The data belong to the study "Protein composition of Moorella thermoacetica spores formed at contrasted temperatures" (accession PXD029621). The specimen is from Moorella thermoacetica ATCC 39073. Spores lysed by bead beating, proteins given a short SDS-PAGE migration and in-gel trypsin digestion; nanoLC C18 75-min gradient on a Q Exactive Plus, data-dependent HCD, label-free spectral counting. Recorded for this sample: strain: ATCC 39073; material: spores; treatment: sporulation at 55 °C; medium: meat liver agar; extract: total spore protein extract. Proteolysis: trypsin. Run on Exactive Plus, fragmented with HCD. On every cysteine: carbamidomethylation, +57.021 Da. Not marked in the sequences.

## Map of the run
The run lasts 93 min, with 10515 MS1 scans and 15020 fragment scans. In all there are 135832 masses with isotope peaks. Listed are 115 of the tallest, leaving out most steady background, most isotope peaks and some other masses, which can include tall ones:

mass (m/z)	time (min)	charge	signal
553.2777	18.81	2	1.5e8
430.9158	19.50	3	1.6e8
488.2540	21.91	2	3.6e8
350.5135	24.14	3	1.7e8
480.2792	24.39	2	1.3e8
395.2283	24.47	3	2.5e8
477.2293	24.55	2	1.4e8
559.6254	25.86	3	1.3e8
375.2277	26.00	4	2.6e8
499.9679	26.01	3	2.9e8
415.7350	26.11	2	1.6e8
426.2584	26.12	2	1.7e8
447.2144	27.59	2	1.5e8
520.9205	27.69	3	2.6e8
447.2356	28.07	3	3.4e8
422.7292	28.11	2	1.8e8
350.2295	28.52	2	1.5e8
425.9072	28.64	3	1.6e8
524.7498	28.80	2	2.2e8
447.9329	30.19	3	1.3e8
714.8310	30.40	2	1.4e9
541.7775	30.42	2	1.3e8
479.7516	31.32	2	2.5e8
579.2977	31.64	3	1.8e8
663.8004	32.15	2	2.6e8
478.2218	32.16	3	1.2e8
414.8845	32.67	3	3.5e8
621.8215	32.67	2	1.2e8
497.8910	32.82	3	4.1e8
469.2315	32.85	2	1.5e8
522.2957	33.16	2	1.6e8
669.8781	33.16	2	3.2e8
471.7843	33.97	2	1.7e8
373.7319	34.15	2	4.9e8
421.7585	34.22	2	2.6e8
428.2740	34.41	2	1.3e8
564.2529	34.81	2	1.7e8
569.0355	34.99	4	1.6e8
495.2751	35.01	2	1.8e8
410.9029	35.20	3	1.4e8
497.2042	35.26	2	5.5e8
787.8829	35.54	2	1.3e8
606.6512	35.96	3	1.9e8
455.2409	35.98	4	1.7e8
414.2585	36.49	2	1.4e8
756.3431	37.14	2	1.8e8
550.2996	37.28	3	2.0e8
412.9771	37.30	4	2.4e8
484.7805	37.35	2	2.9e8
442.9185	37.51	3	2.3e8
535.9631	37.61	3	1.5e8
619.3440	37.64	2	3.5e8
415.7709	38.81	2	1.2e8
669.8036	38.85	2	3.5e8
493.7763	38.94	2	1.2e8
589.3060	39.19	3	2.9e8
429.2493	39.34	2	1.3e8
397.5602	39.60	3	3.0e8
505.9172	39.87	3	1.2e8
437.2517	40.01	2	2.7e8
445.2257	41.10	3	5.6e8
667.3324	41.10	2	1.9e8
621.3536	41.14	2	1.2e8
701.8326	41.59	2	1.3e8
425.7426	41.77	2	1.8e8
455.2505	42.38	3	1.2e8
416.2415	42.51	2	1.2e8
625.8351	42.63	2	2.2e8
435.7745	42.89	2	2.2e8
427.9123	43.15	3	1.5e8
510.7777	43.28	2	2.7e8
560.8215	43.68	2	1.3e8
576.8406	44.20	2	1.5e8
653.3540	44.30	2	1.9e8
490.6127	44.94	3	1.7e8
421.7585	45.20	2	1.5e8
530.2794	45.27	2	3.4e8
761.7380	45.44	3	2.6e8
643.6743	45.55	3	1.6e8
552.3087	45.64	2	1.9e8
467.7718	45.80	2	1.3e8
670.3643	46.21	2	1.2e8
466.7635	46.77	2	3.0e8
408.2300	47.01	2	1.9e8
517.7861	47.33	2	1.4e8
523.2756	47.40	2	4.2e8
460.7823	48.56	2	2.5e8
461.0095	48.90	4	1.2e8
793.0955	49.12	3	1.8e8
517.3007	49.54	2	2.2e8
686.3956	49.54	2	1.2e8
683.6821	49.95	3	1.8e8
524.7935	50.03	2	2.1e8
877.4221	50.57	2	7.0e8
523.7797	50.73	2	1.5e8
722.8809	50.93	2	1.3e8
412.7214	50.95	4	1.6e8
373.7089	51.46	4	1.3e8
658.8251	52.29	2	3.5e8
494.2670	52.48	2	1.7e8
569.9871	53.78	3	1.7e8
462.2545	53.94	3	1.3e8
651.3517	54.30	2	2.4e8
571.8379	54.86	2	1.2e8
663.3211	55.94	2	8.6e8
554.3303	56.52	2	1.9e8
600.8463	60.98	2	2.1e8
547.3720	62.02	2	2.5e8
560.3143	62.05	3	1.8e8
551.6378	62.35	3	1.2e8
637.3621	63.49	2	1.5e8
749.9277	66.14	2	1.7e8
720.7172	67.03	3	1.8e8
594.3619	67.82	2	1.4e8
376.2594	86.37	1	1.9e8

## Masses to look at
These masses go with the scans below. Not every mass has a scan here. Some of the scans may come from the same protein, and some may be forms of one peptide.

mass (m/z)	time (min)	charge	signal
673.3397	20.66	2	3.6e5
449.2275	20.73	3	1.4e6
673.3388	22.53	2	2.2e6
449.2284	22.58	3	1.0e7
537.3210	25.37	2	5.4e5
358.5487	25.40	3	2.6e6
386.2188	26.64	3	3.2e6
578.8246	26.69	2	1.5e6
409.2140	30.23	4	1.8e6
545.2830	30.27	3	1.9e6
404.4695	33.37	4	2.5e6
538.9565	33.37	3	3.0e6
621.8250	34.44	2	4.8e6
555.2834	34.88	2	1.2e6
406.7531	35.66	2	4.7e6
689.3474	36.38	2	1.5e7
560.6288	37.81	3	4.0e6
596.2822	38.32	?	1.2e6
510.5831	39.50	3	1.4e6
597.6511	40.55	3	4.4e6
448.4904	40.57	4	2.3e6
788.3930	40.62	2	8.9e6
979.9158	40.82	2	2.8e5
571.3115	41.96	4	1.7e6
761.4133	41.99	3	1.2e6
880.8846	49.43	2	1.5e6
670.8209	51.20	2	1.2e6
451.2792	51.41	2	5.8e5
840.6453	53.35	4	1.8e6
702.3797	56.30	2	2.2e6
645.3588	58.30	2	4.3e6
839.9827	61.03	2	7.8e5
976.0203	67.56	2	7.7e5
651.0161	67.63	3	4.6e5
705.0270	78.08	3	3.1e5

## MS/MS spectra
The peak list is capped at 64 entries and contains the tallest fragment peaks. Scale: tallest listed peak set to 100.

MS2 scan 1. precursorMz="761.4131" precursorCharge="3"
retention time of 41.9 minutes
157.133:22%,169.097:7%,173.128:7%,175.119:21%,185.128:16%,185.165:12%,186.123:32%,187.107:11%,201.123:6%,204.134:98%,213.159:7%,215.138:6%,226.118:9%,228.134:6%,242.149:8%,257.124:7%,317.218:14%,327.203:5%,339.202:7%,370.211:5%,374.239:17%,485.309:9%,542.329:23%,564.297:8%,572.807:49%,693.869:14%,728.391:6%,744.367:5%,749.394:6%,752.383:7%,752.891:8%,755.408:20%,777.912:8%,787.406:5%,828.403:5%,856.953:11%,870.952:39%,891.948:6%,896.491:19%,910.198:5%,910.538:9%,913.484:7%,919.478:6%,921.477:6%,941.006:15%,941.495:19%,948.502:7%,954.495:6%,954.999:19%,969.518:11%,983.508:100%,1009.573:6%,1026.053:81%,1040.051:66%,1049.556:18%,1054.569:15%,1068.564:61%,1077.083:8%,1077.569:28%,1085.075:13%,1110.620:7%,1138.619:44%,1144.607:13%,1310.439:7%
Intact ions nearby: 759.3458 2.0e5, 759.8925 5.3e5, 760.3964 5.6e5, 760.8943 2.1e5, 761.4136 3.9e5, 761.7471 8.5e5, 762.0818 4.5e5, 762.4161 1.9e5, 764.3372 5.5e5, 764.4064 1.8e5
Top hit: LAGQALRGEIEPYRGEPAGLGK (confidence 99%)
Source protein: Xanthine dehydrogenase, molybdenum binding subunit apoprotein (Moth_1999, Q2RGZ4)
Fragment annotation: 157.133 (a2+), 169.097 (PA internal), 185.128 (b2+), 186.123 (y2-H2O+), 187.107 (y2-NH3+), 204.134 (y2+), 226.118 (PAG internal), 228.134 (GLG internal), 242.149 (b3+), 257.124 (AGQ internal), 317.218 (y3+), 339.202 (PAGL internal), 370.211 (b4+), 374.239 (y4+), 542.329 (y6+), 564.297 (y11-NH3++), 572.807 (y11++), 693.869 (y13++), 728.391 (y8+), 755.408 (precursor-H2O+++), 870.952 (b16++), 896.491 (b9+), 919.478 (b17++), 948.502 (y18-NH3++), 954.999 (b18++), 983.508 (b19++), 1009.573 (b10+), 1040.051 (b20++), 1049.556 (y20++), 1068.564 (b21++), 1085.075 (y21++), 1110.620 (a11+), 1138.619 (b11+), 1144.607 (y11+)

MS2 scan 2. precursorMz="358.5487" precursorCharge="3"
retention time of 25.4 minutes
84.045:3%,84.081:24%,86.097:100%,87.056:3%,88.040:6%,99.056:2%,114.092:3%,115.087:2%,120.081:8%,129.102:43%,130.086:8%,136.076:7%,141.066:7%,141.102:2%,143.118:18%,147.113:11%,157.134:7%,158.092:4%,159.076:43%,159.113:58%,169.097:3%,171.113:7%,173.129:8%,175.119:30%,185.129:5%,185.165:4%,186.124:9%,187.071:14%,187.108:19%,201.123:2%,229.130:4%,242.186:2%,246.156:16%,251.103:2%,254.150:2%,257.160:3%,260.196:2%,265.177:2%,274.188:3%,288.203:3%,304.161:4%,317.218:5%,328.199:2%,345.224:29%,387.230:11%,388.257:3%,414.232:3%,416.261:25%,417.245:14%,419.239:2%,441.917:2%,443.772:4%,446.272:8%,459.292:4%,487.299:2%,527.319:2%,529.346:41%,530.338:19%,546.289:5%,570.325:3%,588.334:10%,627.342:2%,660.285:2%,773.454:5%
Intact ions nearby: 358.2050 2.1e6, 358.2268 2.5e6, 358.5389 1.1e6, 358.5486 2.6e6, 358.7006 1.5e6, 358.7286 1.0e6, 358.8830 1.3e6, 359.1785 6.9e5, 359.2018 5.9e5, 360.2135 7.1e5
Top hit: IKGIDTTVAR (confidence 98%)
Source protein: Xanthine dehydrogenase, molybdenum binding subunit apoprotein (Moth_1999, Q2RGZ4)
Fragment annotation: 84.081 (K-NH3 immonium), 86.097 (L/I immonium), 88.040 (D immonium), 141.102 (b3-H2O++), 158.092 (y1-NH3+), 175.119 (y1+), 229.130 (y2-NH3+), 242.186 (b2+), 246.156 (y2+), 328.199 (y3-NH3+), 345.224 (y3+), 414.232 (KGID internal), 446.272 (y4+), 527.319 (b5+)
Likely co-fragmented peptide: DAIGKEAAGLK/3 at m/z 358.21, with 147.113 (y1+), 187.071 (b2+), 260.196 (y2+), 317.218 (y3+), 388.257 (y4+), 459.292 (y5+), 588.334 (y6+), 773.454 (y8+)

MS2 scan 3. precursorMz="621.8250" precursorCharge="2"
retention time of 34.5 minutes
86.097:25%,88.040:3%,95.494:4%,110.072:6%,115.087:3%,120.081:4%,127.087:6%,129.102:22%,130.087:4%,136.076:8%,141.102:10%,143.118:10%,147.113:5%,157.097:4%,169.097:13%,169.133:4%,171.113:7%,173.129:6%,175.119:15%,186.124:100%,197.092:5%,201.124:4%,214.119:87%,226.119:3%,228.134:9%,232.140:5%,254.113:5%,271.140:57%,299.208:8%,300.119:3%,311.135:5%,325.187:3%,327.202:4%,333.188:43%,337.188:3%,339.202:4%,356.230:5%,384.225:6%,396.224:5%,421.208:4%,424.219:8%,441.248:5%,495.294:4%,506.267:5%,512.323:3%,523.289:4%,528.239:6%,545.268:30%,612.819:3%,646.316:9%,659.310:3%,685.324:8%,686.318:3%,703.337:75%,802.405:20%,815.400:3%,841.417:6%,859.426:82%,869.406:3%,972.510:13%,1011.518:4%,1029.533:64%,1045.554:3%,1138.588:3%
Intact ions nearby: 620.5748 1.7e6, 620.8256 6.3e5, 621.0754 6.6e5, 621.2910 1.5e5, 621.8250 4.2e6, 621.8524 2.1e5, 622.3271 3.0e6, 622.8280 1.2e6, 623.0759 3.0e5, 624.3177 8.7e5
Top hit: NVGLGVGTPDTGR (confidence 99%)
Source protein: Xanthine dehydrogenase, molybdenum binding subunit apoprotein (Moth_1999, Q2RGZ4)
Fragment annotation: 86.097 (L/I immonium), 88.040 (D immonium), 129.102 (VG-CO internal), 143.118 (GL-CO internal), 157.097 (VG internal), 171.113 (GL internal), 175.119 (y1+), 186.124 (a2+), 197.092 (b2-NH3+), 214.119 (b2+), 228.134 (GLG internal), 232.140 (y2+), 254.113 (b3-NH3+), 271.140 (b3+), 327.202 (VGLG internal), 333.188 (y3+), 356.230 (a4+), 384.225 (b4+), 421.208 (y9-H2O++), 424.219 (b5-NH3+), 441.248 (b5+), 506.267 (y11-H2O++), 523.289 (b6-NH3+), 528.239 (y5-NH3+), 545.268 (y5+), 612.819 (precursor-H2O++), 646.316 (y6+), 685.324 (y7-H2O+), 703.337 (y7+), 802.405 (y8+), 841.417 (y9-H2O+), 859.426 (y9+), 972.510 (y10+), 1011.518 (b11+), 1029.533 (y11+)

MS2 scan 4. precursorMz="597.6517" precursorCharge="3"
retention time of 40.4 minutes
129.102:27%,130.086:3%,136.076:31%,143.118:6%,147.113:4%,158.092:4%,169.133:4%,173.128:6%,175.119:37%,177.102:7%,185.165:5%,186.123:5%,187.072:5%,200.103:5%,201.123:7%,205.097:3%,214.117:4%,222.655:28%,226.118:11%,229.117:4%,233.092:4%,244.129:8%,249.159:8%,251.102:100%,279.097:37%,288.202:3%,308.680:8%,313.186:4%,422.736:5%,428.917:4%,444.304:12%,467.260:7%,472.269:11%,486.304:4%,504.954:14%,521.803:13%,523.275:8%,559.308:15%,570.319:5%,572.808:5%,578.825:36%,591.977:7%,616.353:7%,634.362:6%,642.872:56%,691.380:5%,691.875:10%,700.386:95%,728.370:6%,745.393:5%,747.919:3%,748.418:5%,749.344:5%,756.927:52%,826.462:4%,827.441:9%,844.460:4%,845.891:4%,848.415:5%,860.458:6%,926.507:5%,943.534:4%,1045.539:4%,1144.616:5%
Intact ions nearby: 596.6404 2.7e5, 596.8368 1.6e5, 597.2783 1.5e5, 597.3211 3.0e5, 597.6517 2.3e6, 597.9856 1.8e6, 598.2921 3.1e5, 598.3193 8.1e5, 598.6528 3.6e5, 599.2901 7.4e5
Top hit: DYIDKNVVVEGDLRR (confidence 99%)
Source protein: Small ribosomal subunit protein uS13 (rpsM, Q2RFS3)
Fragment annotation: 136.076 (Y immonium), 158.092 (y1-NH3+), 175.119 (y1+), 186.123 (NV-CO internal), 187.072 (EG internal), 201.123 (ID-CO internal), 214.117 (NV internal), 222.655 (y3++), 229.117 (ID internal), 244.129 (DK internal), 251.102 (a2+), 279.097 (b2+), 308.680 (y5++), 313.186 (NVV internal), 422.736 (y7++), 444.304 (y3+), 467.260 (y12+++), 472.269 (y8++), 504.954 (y13+++), 521.803 (y9++), 559.308 (y14+++), 578.825 (y10++), 591.977 (precursor-NH3+++), 616.353 (y5+), 634.362 (y11-NH3++), 642.872 (y11++), 691.380 (y12-H2O++), 691.875 (y12-NH3++), 700.386 (y12++), 728.370 (y6-NH3+), 745.393 (y6+), 747.919 (y13-H2O++), 748.418 (y13-NH3++), 749.344 (b6+), 756.927 (y13++), 827.441 (y7-NH3+), 844.460 (y7+), 848.415 (b7+), 926.507 (y8-NH3+), 943.534 (y8+)

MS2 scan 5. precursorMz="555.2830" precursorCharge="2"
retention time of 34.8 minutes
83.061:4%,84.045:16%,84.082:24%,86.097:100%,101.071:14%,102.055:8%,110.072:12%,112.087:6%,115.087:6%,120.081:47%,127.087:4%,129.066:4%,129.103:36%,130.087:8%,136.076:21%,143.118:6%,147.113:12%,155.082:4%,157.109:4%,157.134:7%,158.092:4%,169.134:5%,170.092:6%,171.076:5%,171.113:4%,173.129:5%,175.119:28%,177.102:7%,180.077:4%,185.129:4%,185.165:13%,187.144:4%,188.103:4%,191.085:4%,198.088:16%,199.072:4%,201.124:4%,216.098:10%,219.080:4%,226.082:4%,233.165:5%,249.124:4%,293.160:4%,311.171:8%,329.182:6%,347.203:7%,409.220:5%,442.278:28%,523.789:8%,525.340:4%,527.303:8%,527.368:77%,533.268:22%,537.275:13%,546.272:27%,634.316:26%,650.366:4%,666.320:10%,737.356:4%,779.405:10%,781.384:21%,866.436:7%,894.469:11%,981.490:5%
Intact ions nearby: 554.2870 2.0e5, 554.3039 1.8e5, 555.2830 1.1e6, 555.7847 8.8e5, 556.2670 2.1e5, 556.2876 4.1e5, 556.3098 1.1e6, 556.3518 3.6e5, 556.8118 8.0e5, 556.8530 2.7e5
Top hit: QSLFTGEATR (confidence 99%)
Source protein: Xanthine dehydrogenase, molybdenum binding subunit apoprotein (Moth_1999, Q2RGZ4)
Fragment annotation: 84.045 (E-H2O immonium), 86.097 (L/I immonium), 101.071 (a1+), 102.055 (E immonium), 112.087 (R-NH3 immonium), 120.081 (F immonium), 157.109 (y1-H2O+), 158.092 (y1-NH3+), 173.129 (SL-CO internal), 175.119 (y1+), 188.103 (a2+), 198.088 (b2-H2O+), 199.072 (b2-NH3+), 201.124 (SL internal), 216.098 (b2+), 249.124 (FT internal), 311.171 (b3-H2O+), 329.182 (b3+), 347.203 (y3+), 533.268 (y5+), 546.272 (precursor-H2O++), 634.316 (b6+), 781.384 (y7+), 894.469 (y8+)

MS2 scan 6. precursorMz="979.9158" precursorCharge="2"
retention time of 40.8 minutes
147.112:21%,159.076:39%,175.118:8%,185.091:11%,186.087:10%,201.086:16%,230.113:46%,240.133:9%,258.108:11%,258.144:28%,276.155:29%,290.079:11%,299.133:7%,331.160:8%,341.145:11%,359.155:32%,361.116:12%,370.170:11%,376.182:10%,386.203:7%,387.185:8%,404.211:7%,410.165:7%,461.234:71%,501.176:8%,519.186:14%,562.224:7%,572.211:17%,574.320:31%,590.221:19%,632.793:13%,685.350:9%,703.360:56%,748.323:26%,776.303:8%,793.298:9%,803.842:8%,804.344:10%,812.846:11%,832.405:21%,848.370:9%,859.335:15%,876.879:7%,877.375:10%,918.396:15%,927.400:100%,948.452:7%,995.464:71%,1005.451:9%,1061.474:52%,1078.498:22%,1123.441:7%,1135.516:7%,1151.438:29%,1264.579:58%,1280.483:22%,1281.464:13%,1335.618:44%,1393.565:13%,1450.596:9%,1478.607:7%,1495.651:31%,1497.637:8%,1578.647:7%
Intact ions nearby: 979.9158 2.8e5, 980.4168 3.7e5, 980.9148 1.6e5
Top hit: none found

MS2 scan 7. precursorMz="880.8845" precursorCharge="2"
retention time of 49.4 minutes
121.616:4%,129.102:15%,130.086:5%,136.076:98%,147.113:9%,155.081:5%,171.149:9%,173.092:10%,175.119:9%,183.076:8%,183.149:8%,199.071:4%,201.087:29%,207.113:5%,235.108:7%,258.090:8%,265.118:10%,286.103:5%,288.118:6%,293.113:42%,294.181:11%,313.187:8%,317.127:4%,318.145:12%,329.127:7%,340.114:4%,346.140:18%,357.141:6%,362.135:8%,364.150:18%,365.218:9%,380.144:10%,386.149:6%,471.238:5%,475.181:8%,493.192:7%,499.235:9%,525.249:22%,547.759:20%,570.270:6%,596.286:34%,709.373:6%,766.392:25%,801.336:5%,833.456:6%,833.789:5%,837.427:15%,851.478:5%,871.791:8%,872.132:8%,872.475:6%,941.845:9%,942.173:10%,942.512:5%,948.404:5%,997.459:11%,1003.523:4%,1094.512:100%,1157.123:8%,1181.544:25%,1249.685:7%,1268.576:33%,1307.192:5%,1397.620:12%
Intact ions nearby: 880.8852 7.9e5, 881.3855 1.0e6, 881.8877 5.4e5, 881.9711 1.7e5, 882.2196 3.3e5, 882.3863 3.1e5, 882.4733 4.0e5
Top hit: EAYESSPCAGIACAFK (confidence 99%)
Source protein: Xanthine dehydrogenase, molybdenum binding subunit apoprotein (Moth_1999, Q2RGZ4)
Fragment annotation: 129.102 (y1-H2O+), 130.086 (y1-NH3+), 136.076 (Y immonium), 147.113 (y1+), 173.092 (a2+), 183.076 (b2-H2O+), 201.087 (b2+), 207.113 (AY-CO internal), 235.108 (AY internal), 258.090 (PC internal), 265.118 (YE-CO internal), 293.113 (YE internal), 294.181 (y2+), 313.187 (AGIA internal), 329.127 (PCA internal), 346.140 (b3-H2O+), 362.135 (YES-H2O internal), 364.150 (b3+), 365.218 (y3+), 380.144 (YES internal), 386.149 (PCAG internal), 475.181 (b4-H2O+), 493.192 (b4+), 499.235 (y9++), 525.249 (y4+), 547.759 (y10++), 570.270 (PCAGIA internal), 596.286 (y5+), 709.373 (y6+), 766.392 (y7+), 837.427 (y8+), 997.459 (y9+), 1094.512 (y10+), 1181.544 (y11+), 1268.576 (y12+), 1397.620 (y13+)

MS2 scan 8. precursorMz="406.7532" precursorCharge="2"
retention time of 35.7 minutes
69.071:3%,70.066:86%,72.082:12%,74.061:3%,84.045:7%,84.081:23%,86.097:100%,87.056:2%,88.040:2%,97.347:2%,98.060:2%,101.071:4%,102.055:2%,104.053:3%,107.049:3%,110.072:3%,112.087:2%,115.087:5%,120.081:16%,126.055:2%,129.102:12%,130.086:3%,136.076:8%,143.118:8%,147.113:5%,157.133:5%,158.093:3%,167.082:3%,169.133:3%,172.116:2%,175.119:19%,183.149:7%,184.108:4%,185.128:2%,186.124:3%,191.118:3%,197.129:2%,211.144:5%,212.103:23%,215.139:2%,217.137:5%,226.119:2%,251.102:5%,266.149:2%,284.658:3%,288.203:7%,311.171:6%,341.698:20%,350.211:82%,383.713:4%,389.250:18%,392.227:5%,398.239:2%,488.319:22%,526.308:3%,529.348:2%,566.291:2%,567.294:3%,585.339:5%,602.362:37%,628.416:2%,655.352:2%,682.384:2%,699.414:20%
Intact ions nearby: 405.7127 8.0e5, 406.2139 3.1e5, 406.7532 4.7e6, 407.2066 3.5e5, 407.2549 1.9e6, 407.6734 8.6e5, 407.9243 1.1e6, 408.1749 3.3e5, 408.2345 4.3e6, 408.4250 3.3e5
Top hit: IPNVTIR (confidence 99%)
Source protein: Xanthine dehydrogenase, molybdenum binding subunit apoprotein (Moth_1999, Q2RGZ4)
Fragment annotation: 70.066 (P immonium), 72.082 (V immonium), 74.061 (T immonium), 86.097 (L/I immonium), 87.056 (N immonium), 112.087 (R-NH3 immonium), 158.093 (y1-NH3+), 175.119 (y1+), 183.149 (a2+), 184.108 (PN-CO internal), 197.129 (TI-H2O internal), 211.144 (b2+), 212.103 (PN internal), 215.139 (TI internal), 288.203 (y2+), 311.171 (PNV internal), 341.698 (y6-NH3++), 350.211 (y6++), 389.250 (y3+), 398.239 (precursor-NH3++), 488.319 (y4+), 585.339 (y5-NH3+), 602.362 (y5+), 682.384 (y6-NH3+), 699.414 (y6+)

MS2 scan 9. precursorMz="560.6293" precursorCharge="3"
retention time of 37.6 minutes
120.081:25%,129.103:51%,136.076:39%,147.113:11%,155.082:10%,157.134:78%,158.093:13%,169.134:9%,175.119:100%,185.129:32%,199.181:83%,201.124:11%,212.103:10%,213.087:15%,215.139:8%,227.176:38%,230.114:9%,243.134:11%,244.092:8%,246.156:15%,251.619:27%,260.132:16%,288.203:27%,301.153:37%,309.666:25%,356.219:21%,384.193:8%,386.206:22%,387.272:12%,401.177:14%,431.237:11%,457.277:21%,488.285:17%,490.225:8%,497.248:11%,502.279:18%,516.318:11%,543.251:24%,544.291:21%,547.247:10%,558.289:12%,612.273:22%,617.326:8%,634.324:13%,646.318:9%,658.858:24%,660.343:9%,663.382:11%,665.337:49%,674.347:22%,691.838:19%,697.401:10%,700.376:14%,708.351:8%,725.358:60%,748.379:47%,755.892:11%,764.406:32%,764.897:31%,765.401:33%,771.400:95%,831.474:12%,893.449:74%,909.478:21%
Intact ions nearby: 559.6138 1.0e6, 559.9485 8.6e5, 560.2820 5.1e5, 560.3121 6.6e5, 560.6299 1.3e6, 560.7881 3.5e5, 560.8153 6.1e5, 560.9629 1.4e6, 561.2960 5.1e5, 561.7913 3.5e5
Top hit: ALLDRQPDPGEAEIR (confidence 99%)
Source protein: Xanthine dehydrogenase, molybdenum binding subunit apoprotein (Moth_1999, Q2RGZ4)
Fragment annotation: 157.134 (a2+), 158.093 (y1-NH3+), 175.119 (y1+), 185.129 (b2+), 288.203 (y2+), 386.206 (y7++), 488.285 (y4+), 497.248 (DRQP internal), 617.326 (y5+), 634.324 (y11++), 674.347 (y6+), 691.838 (y12++), 697.401 (b6+), 748.379 (y13++), 771.400 (y7+), 909.478 (b8+)
Likely co-fragmented peptide: IIEVYAANAR/2 at m/z 560.31, with 227.176 (b2+), 246.156 (y2+), 356.219 (b3+), 431.237 (y4+), 665.337 (y6+), 764.406 (y7+), 893.449 (y8+)

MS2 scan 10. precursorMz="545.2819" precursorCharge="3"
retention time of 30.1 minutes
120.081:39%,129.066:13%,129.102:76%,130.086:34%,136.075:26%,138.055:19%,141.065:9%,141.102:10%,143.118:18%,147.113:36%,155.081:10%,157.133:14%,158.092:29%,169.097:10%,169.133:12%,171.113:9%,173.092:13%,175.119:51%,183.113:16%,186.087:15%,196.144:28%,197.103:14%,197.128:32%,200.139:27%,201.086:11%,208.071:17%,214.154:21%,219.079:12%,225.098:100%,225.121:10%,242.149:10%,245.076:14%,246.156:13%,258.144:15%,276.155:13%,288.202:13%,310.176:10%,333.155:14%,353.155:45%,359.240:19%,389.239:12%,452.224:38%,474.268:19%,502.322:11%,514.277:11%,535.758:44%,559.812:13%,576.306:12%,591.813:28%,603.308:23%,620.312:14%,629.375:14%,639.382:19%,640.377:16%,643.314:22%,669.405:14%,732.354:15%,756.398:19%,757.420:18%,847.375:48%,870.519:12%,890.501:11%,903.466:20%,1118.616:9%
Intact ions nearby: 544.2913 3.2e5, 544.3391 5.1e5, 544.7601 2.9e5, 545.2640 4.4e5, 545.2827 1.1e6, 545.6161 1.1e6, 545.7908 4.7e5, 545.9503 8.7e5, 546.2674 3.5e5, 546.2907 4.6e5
Top hit: SHQVPAM[Oxidation]EVHLIEK (confidence 99%)
Source protein: Xanthine dehydrogenase, molybdenum binding subunit apoprotein (Moth_1999, Q2RGZ4)
Fragment annotation: 129.102 (y1-H2O+), 130.086 (y1-NH3+), 147.113 (y1+), 197.103 (a2+), 225.098 (b2+), 258.144 (y2-H2O+), 276.155 (y2+), 353.155 (b3+), 389.239 (y3+), 452.224 (b4+), 502.322 (y4+), 559.812 (y10-CH4SO++), 591.813 (y10++), 620.312 (b6+), 639.382 (y5+), 1118.616 (y10-CH4SO+)

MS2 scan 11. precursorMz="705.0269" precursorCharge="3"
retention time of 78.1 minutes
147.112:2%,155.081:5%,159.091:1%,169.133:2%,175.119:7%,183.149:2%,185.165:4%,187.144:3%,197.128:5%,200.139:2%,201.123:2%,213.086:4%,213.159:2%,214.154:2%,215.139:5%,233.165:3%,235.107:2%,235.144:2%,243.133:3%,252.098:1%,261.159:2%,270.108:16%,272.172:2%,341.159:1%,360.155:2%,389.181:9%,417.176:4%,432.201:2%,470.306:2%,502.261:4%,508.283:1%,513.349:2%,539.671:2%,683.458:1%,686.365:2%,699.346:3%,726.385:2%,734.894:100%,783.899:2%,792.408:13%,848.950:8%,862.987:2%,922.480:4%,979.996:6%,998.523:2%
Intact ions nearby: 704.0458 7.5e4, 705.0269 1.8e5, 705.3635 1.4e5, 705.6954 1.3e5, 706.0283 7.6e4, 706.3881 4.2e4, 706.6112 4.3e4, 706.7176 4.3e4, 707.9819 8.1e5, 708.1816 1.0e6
Top hit: GPDFIDPGWLSLVAGRPCR (confidence 99%)
Source protein: Cobyrinate a,c-diamide synthase (cbiA, Q2RI09)
Fragment annotation: 155.081 (b2+), 159.091 (W immonium), 175.119 (y1+), 185.165 (LV-CO internal), 201.123 (LS internal), 213.086 (PD internal), 213.159 (LV internal), 233.165 (FI-CO internal), 252.098 (b3-H2O+), 261.159 (FI internal), 270.108 (b3+), 341.159 (PGW internal), 360.155 (PDF internal), 389.181 (a4+), 417.176 (b4+), 432.201 (y3+), 686.365 (y12++), 699.346 (precursor-NH3+++), 726.385 (y13-NH3++), 734.894 (y13++), 783.899 (y14-NH3++), 792.408 (y14++), 848.950 (y15++), 922.480 (y16++), 979.996 (y17++), 998.523 (y9-NH3+)

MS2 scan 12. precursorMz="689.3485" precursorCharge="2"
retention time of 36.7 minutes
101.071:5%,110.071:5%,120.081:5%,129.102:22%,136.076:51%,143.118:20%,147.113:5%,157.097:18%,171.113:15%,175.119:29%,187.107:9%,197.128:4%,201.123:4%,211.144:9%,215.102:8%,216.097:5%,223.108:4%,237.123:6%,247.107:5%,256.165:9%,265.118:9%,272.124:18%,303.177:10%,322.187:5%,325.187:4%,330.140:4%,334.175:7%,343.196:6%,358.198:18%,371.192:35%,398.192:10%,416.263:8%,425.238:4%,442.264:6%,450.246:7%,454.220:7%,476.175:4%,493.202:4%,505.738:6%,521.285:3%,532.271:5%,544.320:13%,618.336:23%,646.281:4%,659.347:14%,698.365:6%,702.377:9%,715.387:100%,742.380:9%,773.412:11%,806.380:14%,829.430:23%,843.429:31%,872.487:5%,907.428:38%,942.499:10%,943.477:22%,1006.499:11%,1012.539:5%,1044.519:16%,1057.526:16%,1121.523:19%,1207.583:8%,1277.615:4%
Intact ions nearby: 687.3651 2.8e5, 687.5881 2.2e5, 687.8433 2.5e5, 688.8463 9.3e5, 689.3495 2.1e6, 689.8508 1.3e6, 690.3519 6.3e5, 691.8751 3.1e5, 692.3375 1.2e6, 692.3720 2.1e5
Top hit: AVYTNNPPAGAFR (confidence 99%)
Source protein: Xanthine dehydrogenase, molybdenum binding subunit apoprotein (Moth_1999, Q2RGZ4)
Fragment annotation: 120.081 (F immonium), 136.076 (Y immonium), 143.118 (a2+), 171.113 (b2+), 175.119 (y1+), 216.097 (TN internal), 237.123 (YT-CO internal), 247.107 (YT-H2O internal), 265.118 (YT internal), 322.187 (y2+), 330.140 (TNN internal), 334.175 (b3+), 358.198 (y7++), 450.246 (y4+), 493.202 (YTNN internal), 521.285 (y5+), 618.336 (y6+), 646.281 (b6-NH3+), 698.365 (y7-NH3+), 715.387 (y7+), 829.430 (y8+), 943.477 (y9+), 1044.519 (y10+), 1207.583 (y11+)

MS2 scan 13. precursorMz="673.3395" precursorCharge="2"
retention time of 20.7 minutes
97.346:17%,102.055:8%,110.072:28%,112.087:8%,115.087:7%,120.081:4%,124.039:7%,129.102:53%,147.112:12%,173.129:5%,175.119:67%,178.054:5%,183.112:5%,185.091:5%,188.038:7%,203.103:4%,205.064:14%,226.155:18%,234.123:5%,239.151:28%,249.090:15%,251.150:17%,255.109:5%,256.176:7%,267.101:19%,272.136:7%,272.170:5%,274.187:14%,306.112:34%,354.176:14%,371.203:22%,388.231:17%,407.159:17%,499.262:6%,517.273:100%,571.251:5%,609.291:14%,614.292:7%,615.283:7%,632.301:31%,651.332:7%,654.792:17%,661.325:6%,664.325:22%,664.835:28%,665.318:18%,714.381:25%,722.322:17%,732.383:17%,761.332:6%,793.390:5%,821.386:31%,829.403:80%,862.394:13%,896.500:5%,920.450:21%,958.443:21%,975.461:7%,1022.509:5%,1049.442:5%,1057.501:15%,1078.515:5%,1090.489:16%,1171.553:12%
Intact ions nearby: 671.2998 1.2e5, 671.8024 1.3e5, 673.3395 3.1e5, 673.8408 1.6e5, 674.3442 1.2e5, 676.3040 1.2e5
Top hit: VRDLTEDEVNR (confidence 99%)
Source protein: Small ribosomal subunit protein uS13 (rpsM, Q2RFS3)
Fragment annotation: 102.055 (E immonium), 112.087 (R-NH3 immonium), 175.119 (y1+), 239.151 (b2-NH3+), 256.176 (b2+), 272.136 (y2-NH3+), 354.176 (b3-NH3+), 371.203 (b3+), 388.231 (y3+), 499.262 (y4-H2O+), 517.273 (y4+), 614.292 (y5-H2O+), 615.283 (y5-NH3+), 632.301 (y5+), 664.325 (precursor-H2O++), 664.835 (precursor-NH3++), 714.381 (b6+), 761.332 (y6+), 829.403 (b7+), 862.394 (y7+), 958.443 (b8+), 975.461 (y8+), 1057.501 (b9+), 1090.489 (y9+), 1171.553 (b10+)

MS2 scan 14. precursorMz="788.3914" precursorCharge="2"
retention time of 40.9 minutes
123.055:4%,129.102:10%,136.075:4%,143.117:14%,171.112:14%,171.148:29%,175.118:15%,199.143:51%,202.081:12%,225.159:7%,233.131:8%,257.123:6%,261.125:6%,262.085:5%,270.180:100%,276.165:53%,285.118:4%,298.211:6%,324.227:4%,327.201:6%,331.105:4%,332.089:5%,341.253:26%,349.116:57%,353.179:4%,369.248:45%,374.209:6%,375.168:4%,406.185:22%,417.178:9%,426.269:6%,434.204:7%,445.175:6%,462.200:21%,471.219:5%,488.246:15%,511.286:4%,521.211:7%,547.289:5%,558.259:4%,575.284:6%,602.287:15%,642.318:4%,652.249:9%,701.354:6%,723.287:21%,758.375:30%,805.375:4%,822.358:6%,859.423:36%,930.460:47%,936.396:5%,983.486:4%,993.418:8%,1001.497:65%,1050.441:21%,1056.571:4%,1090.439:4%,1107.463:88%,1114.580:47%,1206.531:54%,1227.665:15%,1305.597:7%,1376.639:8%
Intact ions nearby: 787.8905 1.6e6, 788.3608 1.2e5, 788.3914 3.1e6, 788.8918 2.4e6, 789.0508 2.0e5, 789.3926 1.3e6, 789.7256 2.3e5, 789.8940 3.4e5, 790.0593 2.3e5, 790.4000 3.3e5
Top hit: SNM[Oxidation]ILAATGVNPDTR (confidence 99%)
Source protein: Small ribosomal subunit protein uS13 (rpsM, Q2RFS3)
Fragment annotation: 175.118 (y1+), 202.081 (b2+), 233.131 (M[Oxidation]I-CO internal), 261.125 (M[Oxidation]I internal), 262.085 (NM[Oxidation] internal), 276.165 (y2+), 285.118 (b3-CH4SO+), 298.211 (ILA internal), 331.105 (b3-H2O+), 332.089 (b3-NH3+), 349.116 (b3+), 369.248 (ILAA internal), 374.209 (M[Oxidation]IL internal), 375.168 (NM[Oxidation]I internal), 434.204 (a4+), 445.175 (b4-NH3+), 462.200 (b4+), 471.219 (y4-NH3+), 488.246 (y4+), 511.286 (b5-CH4SO+), 547.289 (a5+), 558.259 (b5-NH3+), 575.284 (b5+), 602.287 (y5+), 701.354 (y6+), 758.375 (y7+), 859.423 (y8+), 930.460 (y9+), 983.486 (y10-H2O+), 1001.497 (y10+), 1114.580 (y11+), 1227.665 (y12+)

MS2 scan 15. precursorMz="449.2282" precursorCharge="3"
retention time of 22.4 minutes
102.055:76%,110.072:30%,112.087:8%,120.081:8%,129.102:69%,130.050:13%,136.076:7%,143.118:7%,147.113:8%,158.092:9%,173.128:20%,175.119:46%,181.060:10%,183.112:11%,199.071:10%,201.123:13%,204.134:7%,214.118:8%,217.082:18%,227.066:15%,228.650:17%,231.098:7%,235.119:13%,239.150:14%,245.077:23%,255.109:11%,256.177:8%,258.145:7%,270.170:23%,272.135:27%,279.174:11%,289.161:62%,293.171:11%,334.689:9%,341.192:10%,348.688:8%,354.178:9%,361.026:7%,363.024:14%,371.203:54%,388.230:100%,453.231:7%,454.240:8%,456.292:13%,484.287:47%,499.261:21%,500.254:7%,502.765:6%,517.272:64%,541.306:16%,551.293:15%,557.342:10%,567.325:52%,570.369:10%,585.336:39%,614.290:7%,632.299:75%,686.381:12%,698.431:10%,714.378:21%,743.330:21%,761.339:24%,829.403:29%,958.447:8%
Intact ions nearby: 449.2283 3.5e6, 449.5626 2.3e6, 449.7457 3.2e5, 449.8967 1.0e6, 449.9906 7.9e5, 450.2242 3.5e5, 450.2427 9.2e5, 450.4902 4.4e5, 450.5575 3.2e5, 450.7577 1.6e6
The same neutral mass as scan 13, in a different charge state, but 2 min later. The peaks in common include that scan's b6+, b7+, b8+, y1+, y3+, y4+, y5+ and y6+.
Top hit: VRDLTEDEVNR (confidence 99%)
Source protein: Small ribosomal subunit protein uS13 (rpsM, Q2RFS3)
Fragment annotation: 102.055 (E immonium), 112.087 (R-NH3 immonium), 120.081 (b2-NH3++), 158.092 (y1-NH3+), 175.119 (y1+), 214.118 (VN internal), 217.082 (ED-CO internal), 227.066 (ED-H2O internal), 231.098 (TE internal), 239.150 (b2-NH3+), 245.077 (ED internal), 256.177 (b2+), 272.135 (y2-NH3+), 289.161 (y2+), 293.171 (b5++), 348.688 (b6-H2O++), 354.178 (b3-NH3+), 371.203 (b3+), 388.230 (y3+), 456.292 (a4+), 484.287 (b4+), 499.261 (y4-H2O+), 517.272 (y4+), 557.342 (a5+), 567.325 (b5-H2O+), 585.336 (b5+), 614.290 (y5-H2O+), 632.299 (y5+), 686.381 (a6+), 714.378 (b6+), 743.330 (y6-H2O+), 761.339 (y6+), 829.403 (b7+), 958.447 (b8+)

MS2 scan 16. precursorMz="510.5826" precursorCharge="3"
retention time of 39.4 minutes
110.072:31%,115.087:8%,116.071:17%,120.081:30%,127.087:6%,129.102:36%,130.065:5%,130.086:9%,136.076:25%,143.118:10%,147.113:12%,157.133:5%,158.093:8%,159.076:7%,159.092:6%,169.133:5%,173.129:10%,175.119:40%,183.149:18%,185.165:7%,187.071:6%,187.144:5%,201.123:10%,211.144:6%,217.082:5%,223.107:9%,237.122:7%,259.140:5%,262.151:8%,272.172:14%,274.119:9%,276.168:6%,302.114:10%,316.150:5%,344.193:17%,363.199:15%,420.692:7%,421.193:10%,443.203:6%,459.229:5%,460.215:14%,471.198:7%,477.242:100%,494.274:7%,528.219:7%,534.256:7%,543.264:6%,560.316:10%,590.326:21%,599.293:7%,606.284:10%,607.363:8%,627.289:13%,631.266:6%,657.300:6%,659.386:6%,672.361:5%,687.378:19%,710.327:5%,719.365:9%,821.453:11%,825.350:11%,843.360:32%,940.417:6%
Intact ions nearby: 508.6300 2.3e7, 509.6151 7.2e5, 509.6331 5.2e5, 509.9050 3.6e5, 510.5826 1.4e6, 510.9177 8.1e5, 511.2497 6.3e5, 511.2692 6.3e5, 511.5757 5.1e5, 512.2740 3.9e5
Top hit: GEFHGVTDPLNSTR (confidence 70%); or GEFHGVTDPINSTR (confidence 30%)
The I/L forms fit the peaks equally well.
Source protein: Xanthine dehydrogenase, molybdenum binding subunit apoprotein (Moth_1999, Q2RGZ4)
Fragment annotation (first sequence): 110.072 (H immonium), 120.081 (F immonium), 158.093 (y1-NH3+), 159.076 (a2+), 173.129 (VT-CO internal), 175.119 (y1+), 183.149 (PL-CO internal), 187.071 (b2+), 201.123 (VT internal), 211.144 (PL internal), 217.082 (TD internal), 259.140 (y2-NH3+), 276.168 (y2+), 316.150 (VTD internal), 344.193 (y6++), 363.199 (y3+), 443.203 (a4+), 459.229 (y4-H2O+), 460.215 (y4-NH3+), 471.198 (b4+), 477.242 (y4+), 528.219 (b5+), 590.326 (y5+), 599.293 (a6+), 627.289 (b6+), 687.378 (y6+), 710.327 (b7-H2O+), 825.350 (b8-H2O+), 843.360 (b8+), 940.417 (b9+)

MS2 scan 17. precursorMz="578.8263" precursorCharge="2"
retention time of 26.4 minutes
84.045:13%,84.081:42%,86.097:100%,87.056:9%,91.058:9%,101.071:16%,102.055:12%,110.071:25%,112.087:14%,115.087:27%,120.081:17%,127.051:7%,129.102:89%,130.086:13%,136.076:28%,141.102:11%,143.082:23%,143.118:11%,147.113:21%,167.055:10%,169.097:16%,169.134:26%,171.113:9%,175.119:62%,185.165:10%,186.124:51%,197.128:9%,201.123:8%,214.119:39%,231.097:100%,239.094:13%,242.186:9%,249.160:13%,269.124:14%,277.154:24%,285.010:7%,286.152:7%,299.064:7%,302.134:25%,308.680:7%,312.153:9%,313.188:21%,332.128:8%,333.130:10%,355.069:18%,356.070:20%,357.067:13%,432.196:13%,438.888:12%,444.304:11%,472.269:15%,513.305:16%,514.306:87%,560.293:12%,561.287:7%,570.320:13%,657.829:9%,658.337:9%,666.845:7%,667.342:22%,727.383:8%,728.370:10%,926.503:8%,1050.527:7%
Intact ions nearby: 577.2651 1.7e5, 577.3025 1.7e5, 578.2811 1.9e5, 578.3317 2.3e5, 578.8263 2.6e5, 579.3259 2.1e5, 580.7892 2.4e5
Compared with scan 4, the neutral mass is about 634.30 Da lighter. The peaks in common include that scan's y1+, y3+, y5++ and y8++. Shifted by that mass: scan 4's b7+ to 214.119 (b2+ here).
Top hit: NVVVEGDLRR (confidence 99%)
Source protein: Small ribosomal subunit protein uS13 (rpsM, Q2RFS3)
Fragment annotation: 84.045 (E-H2O immonium), 86.097 (L/I immonium), 87.056 (a1+), 102.055 (E immonium), 112.087 (R-NH3 immonium), 175.119 (y1+), 186.124 (a2+), 214.119 (b2+), 308.680 (y5++), 313.188 (b3+), 444.304 (y3+), 472.269 (y8++), 727.383 (y6-H2O+), 728.370 (y6-NH3+), 926.503 (y8-NH3+)

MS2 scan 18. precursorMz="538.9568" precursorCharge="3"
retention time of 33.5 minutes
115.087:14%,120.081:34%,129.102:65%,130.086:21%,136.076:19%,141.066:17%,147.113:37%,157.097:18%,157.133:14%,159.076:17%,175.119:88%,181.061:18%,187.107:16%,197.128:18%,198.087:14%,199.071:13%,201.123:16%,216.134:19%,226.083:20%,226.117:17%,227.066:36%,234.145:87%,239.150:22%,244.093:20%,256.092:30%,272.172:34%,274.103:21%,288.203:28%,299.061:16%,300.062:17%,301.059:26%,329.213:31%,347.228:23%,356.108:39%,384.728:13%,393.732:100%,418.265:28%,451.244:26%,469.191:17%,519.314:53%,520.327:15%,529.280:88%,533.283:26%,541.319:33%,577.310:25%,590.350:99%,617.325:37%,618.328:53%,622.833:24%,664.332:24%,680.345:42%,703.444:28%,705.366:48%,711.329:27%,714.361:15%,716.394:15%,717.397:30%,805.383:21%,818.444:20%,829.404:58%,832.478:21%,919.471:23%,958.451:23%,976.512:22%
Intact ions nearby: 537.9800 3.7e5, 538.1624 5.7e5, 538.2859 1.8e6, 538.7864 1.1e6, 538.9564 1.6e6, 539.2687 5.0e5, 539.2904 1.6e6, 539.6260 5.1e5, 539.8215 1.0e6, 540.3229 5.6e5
Relative to scan 13, this peptide measures about 269.18 Da heavier. Recurring here: scan 13's b7+, b8+ and y1+.
Top hit: VRDLTEDEVNRLR (confidence 99%)
Source protein: Small ribosomal subunit protein uS13 (rpsM, Q2RFS3)
Fragment annotation: 120.081 (b2-NH3++), 175.119 (y1+), 239.150 (b2-NH3+), 288.203 (y2+), 329.213 (y5++), 384.728 (y6-H2O++), 393.732 (y6++), 451.244 (y7++), 533.283 (precursor-NH3+++), 541.319 (y4-NH3+), 622.833 (y10++), 664.332 (b11++), 680.345 (y11++), 829.404 (b7+), 958.451 (b8+)
Likely co-fragmented peptide: QDELATAISK/2 at m/z 538.29, with 147.113 (y1+), 234.145 (y2+), 244.093 (b2+), 347.228 (y3+), 418.265 (y4+), 519.314 (y5+), 590.350 (y6+), 832.478 (y8+)

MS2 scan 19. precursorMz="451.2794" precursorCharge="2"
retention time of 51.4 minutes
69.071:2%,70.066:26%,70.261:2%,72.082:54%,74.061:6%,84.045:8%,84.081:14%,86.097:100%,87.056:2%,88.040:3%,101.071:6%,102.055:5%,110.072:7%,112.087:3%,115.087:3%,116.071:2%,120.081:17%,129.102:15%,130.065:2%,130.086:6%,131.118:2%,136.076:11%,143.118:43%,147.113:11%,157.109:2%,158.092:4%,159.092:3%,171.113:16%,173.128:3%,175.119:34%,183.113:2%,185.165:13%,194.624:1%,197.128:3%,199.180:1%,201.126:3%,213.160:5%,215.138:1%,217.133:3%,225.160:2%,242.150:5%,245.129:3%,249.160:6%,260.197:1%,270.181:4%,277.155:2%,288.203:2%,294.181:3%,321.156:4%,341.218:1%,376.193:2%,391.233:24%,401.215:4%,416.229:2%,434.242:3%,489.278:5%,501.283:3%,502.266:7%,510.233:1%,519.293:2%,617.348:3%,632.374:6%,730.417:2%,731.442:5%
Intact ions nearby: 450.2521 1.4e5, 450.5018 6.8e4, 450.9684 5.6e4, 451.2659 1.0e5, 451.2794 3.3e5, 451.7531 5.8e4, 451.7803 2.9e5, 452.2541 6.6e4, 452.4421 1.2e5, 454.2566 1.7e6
Top hit: GLVIQPFK (confidence 99%)
Source protein: Cobyrinate a,c-diamide synthase (cbiA, Q2RI09)
Fragment annotation: 70.066 (P immonium), 72.082 (V immonium), 84.045 (Q-NH3 immonium), 84.081 (K-NH3 immonium), 86.097 (L/I immonium), 101.071 (Q immonium), 120.081 (F immonium), 129.102 (y1-H2O+), 130.086 (y1-NH3+), 143.118 (a2+), 147.113 (y1+), 171.113 (b2+), 185.165 (LV-CO internal), 213.160 (LV internal), 217.133 (PF-CO internal), 242.150 (IQ internal), 245.129 (PF internal), 270.181 (b3+), 277.155 (y2-NH3+), 294.181 (y2+), 341.218 (VIQ internal), 391.233 (y3+), 501.283 (y4-H2O+), 502.266 (y4-NH3+), 519.293 (y4+), 632.374 (y5+), 731.442 (y6+)

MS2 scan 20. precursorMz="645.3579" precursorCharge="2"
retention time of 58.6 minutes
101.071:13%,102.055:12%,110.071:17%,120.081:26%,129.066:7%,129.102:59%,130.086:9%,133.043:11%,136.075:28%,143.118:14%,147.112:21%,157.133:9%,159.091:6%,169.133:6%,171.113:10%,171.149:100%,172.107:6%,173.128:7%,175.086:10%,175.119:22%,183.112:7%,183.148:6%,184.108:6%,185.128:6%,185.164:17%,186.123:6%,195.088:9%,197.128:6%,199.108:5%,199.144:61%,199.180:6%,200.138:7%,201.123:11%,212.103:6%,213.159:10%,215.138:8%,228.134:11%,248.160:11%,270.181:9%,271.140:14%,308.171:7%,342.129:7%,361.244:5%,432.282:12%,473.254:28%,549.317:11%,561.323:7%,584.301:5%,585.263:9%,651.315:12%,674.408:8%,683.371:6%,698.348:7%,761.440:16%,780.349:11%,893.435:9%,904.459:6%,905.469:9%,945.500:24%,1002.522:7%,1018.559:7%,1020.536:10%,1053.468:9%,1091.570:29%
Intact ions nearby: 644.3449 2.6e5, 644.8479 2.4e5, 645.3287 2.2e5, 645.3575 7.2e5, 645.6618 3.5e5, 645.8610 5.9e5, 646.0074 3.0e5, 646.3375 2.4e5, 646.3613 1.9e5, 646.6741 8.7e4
Top hit: none found

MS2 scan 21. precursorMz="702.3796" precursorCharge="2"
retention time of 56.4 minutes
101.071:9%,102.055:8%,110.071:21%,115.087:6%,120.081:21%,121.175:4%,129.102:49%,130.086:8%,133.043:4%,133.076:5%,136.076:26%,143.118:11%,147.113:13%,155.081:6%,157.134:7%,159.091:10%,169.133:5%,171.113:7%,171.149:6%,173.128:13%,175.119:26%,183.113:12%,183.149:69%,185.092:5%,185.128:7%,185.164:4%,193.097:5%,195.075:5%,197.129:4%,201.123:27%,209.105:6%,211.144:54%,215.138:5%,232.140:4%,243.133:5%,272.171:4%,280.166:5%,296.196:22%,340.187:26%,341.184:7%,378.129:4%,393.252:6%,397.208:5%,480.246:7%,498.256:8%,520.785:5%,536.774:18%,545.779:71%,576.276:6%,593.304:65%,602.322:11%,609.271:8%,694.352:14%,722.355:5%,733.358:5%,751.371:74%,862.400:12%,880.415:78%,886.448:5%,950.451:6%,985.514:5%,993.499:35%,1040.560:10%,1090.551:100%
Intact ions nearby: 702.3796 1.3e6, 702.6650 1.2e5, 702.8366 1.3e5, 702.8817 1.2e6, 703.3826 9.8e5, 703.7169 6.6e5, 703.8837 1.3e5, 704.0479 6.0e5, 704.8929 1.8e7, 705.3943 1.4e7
Top hit: LSLPLEGTPYTRG (confidence 99%)
Source protein: Xanthine dehydrogenase, molybdenum binding subunit apoprotein (Moth_1999, Q2RGZ4)
Fragment annotation: 102.055 (E immonium), 136.076 (Y immonium), 173.128 (a2+), 183.113 (b2-H2O+), 183.149 (LP-CO internal), 201.123 (b2+), 211.144 (LP internal), 215.138 (LE-CO internal), 232.140 (y2+), 243.133 (LE internal), 296.196 (b3-H2O+), 340.187 (PLE internal), 393.252 (b4-H2O+), 397.208 (PLEG internal), 498.256 (PLEGT internal), 536.774 (y10-H2O++), 545.779 (y10++), 576.276 (y5-NH3+), 593.304 (y5+), 602.322 (y11++), 694.352 (y6+), 733.358 (y7-H2O+), 751.371 (y7+), 862.400 (y8-H2O+), 880.415 (y8+), 993.499 (y9+), 1090.551 (y10+)

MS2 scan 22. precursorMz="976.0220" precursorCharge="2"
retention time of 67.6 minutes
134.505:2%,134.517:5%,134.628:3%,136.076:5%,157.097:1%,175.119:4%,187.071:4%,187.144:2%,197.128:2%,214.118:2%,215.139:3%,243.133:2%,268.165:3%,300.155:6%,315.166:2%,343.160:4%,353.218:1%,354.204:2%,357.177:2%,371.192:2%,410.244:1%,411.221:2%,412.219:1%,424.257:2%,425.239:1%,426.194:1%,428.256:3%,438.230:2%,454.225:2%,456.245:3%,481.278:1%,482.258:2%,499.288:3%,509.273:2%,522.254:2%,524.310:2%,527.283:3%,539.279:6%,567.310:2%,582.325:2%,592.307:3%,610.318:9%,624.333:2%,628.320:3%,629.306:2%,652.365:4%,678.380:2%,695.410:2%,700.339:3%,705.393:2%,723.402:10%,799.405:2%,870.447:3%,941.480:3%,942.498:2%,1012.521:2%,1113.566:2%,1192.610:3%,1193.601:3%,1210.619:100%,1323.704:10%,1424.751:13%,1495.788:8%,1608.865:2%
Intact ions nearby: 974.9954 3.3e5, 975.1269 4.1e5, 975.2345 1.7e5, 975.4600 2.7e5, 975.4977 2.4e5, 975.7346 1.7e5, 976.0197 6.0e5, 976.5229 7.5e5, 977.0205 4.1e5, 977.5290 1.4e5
Top hit: GVGELATIPTAAAVAGAYYR (confidence 99%)
Source protein: Xanthine dehydrogenase, molybdenum binding subunit apoprotein (Moth_1999, Q2RGZ4)
Fragment annotation: 136.076 (Y immonium), 157.097 (b2+), 175.119 (y1+), 187.071 (GE internal), 187.144 (TI-CO internal), 197.128 (TI-H2O internal), 214.118 (b3+), 215.139 (TI internal), 243.133 (EL internal), 300.155 (GEL internal), 315.166 (a4+), 343.160 (b4+), 371.192 (GELA internal), 412.219 (PTAAA internal), 438.230 (b5-H2O+), 456.245 (b5+), 499.288 (a6+), 509.273 (b6-H2O+), 527.283 (b6+), 610.318 (b7-H2O+), 629.306 (y5+), 700.339 (y6+), 723.402 (b8-H2O+), 799.405 (y7+), 870.447 (y8+), 941.480 (y9+), 1012.521 (y10+), 1113.566 (y11+), 1192.610 (y12-H2O+), 1193.601 (y12-NH3+), 1210.619 (y12+), 1323.704 (y13+), 1424.751 (y14+), 1495.788 (y15+), 1608.865 (y16+)

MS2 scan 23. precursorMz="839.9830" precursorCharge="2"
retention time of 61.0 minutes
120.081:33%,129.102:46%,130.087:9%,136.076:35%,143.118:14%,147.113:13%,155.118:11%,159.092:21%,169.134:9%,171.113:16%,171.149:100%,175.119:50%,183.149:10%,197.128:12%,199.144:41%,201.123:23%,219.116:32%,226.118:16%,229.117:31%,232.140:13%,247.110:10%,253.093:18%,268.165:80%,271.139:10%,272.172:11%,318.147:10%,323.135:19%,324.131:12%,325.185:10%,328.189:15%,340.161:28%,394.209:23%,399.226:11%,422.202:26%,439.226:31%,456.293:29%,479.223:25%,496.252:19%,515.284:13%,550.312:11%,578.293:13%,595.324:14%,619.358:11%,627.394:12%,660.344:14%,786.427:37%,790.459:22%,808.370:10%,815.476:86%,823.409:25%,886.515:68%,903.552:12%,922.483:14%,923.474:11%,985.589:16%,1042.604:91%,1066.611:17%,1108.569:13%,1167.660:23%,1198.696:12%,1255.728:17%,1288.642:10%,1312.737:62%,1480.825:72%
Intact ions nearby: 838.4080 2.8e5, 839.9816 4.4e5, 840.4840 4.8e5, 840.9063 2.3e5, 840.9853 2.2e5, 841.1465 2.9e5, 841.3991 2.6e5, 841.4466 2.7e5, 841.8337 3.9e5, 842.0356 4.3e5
Top hit: VEVALTYIYGIGRPK (confidence 99%)
Source protein: Small ribosomal subunit protein uS13 (rpsM, Q2RFS3)
Fragment annotation: 129.102 (y1-H2O+), 130.087 (y1-NH3+), 136.076 (Y immonium), 147.113 (y1+), 201.123 (a2+), 229.117 (b2+), 328.189 (b3+), 399.226 (b4+), 627.394 (y6+), 790.459 (y7+), 886.515 (y8-NH3+), 903.552 (y8+), 1066.611 (y9+), 1167.660 (y10+)

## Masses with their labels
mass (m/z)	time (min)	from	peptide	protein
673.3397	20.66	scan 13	VRDLTEDEVNR	rpsM
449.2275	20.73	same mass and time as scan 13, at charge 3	VRDLTEDEVNR	rpsM
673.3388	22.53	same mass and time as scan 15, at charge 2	VRDLTEDEVNR	rpsM
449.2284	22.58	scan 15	VRDLTEDEVNR	rpsM
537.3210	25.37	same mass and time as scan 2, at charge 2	IKGIDTTVAR	Xanthine dehydrogenase, molybdenum binding subunit apoprotein (Q2RGZ4)
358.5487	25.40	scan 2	IKGIDTTVAR	Xanthine dehydrogenase, molybdenum binding subunit apoprotein (Q2RGZ4)
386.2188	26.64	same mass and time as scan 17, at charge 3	NVVVEGDLRR	rpsM
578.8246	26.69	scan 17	NVVVEGDLRR	rpsM
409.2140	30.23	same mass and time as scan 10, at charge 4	SHQVPAM[Oxidation]EVHLIEK	Xanthine dehydrogenase, molybdenum binding subunit apoprotein (Q2RGZ4)
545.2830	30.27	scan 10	SHQVPAM[Oxidation]EVHLIEK	Xanthine dehydrogenase, molybdenum binding subunit apoprotein (Q2RGZ4)
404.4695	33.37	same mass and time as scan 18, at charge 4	VRDLTEDEVNRLR	rpsM
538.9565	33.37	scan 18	VRDLTEDEVNRLR	rpsM
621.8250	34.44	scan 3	NVGLGVGTPDTGR	Xanthine dehydrogenase, molybdenum binding subunit apoprotein (Q2RGZ4)
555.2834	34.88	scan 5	QSLFTGEATR	Xanthine dehydrogenase, molybdenum binding subunit apoprotein (Q2RGZ4)
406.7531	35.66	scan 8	IPNVTIR	Xanthine dehydrogenase, molybdenum binding subunit apoprotein (Q2RGZ4)
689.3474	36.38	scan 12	AVYTNNPPAGAFR	Xanthine dehydrogenase, molybdenum binding subunit apoprotein (Q2RGZ4)
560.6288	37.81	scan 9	ALLDRQPDPGEAEIR	Xanthine dehydrogenase, molybdenum binding subunit apoprotein (Q2RGZ4)
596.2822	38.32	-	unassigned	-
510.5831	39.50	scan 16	GEFHGVTDPLNSTR (I or L uncertain)	Xanthine dehydrogenase, molybdenum binding subunit apoprotein (Q2RGZ4)
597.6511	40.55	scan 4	DYIDKNVVVEGDLRR	rpsM
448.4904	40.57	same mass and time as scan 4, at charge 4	DYIDKNVVVEGDLRR	rpsM
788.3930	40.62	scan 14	SNM[Oxidation]ILAATGVNPDTR	rpsM
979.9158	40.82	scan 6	unassigned	-
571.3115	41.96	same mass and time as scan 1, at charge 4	LAGQALRGEIEPYRGEPAGLGK	Xanthine dehydrogenase, molybdenum binding subunit apoprotein (Q2RGZ4)
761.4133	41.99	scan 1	LAGQALRGEIEPYRGEPAGLGK	Xanthine dehydrogenase, molybdenum binding subunit apoprotein (Q2RGZ4)
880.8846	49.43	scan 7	EAYESSPCAGIACAFK	Xanthine dehydrogenase, molybdenum binding subunit apoprotein (Q2RGZ4)
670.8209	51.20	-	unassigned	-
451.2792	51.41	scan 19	GLVIQPFK	cbiA
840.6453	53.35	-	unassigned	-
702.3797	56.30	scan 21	LSLPLEGTPYTRG	Xanthine dehydrogenase, molybdenum binding subunit apoprotein (Q2RGZ4)
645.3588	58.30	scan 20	unassigned	-
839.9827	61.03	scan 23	VEVALTYIYGIGRPK	rpsM
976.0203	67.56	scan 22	GVGELATIPTAAAVAGAYYR	Xanthine dehydrogenase, molybdenum binding subunit apoprotein (Q2RGZ4)
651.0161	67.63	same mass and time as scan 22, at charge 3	GVGELATIPTAAAVAGAYYR	Xanthine dehydrogenase, molybdenum binding subunit apoprotein (Q2RGZ4)
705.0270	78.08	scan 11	GPDFIDPGWLSLVAGRPCR	cbiA

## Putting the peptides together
- Scans 1, 2, 3, 5, 7, 8, 9, 10, 12, 16, 21 and 22: 12 peptides of Xanthine dehydrogenase, molybdenum binding subunit apoprotein (Moth_1999, Q2RGZ4). These scans cover residues 110-124, 146-167, 208-217, 488-494, 497-509, 571-599, 662-671, 696-709, 791-804, 815-834 and 841-853 of its 853 residues.
- Scans 4, 13, 14, 15, 17, 18 and 23: 6 peptides of Small ribosomal subunit protein uS13 (rpsM, Q2RFS3). These scans cover residues 15-72 of its 123 residues.
- Scans 11 and 19: 2 peptides of Cobyrinate a,c-diamide synthase (cbiA, Q2RI09). These scans cover residues 29-36 and 38-56 of its 450 residues.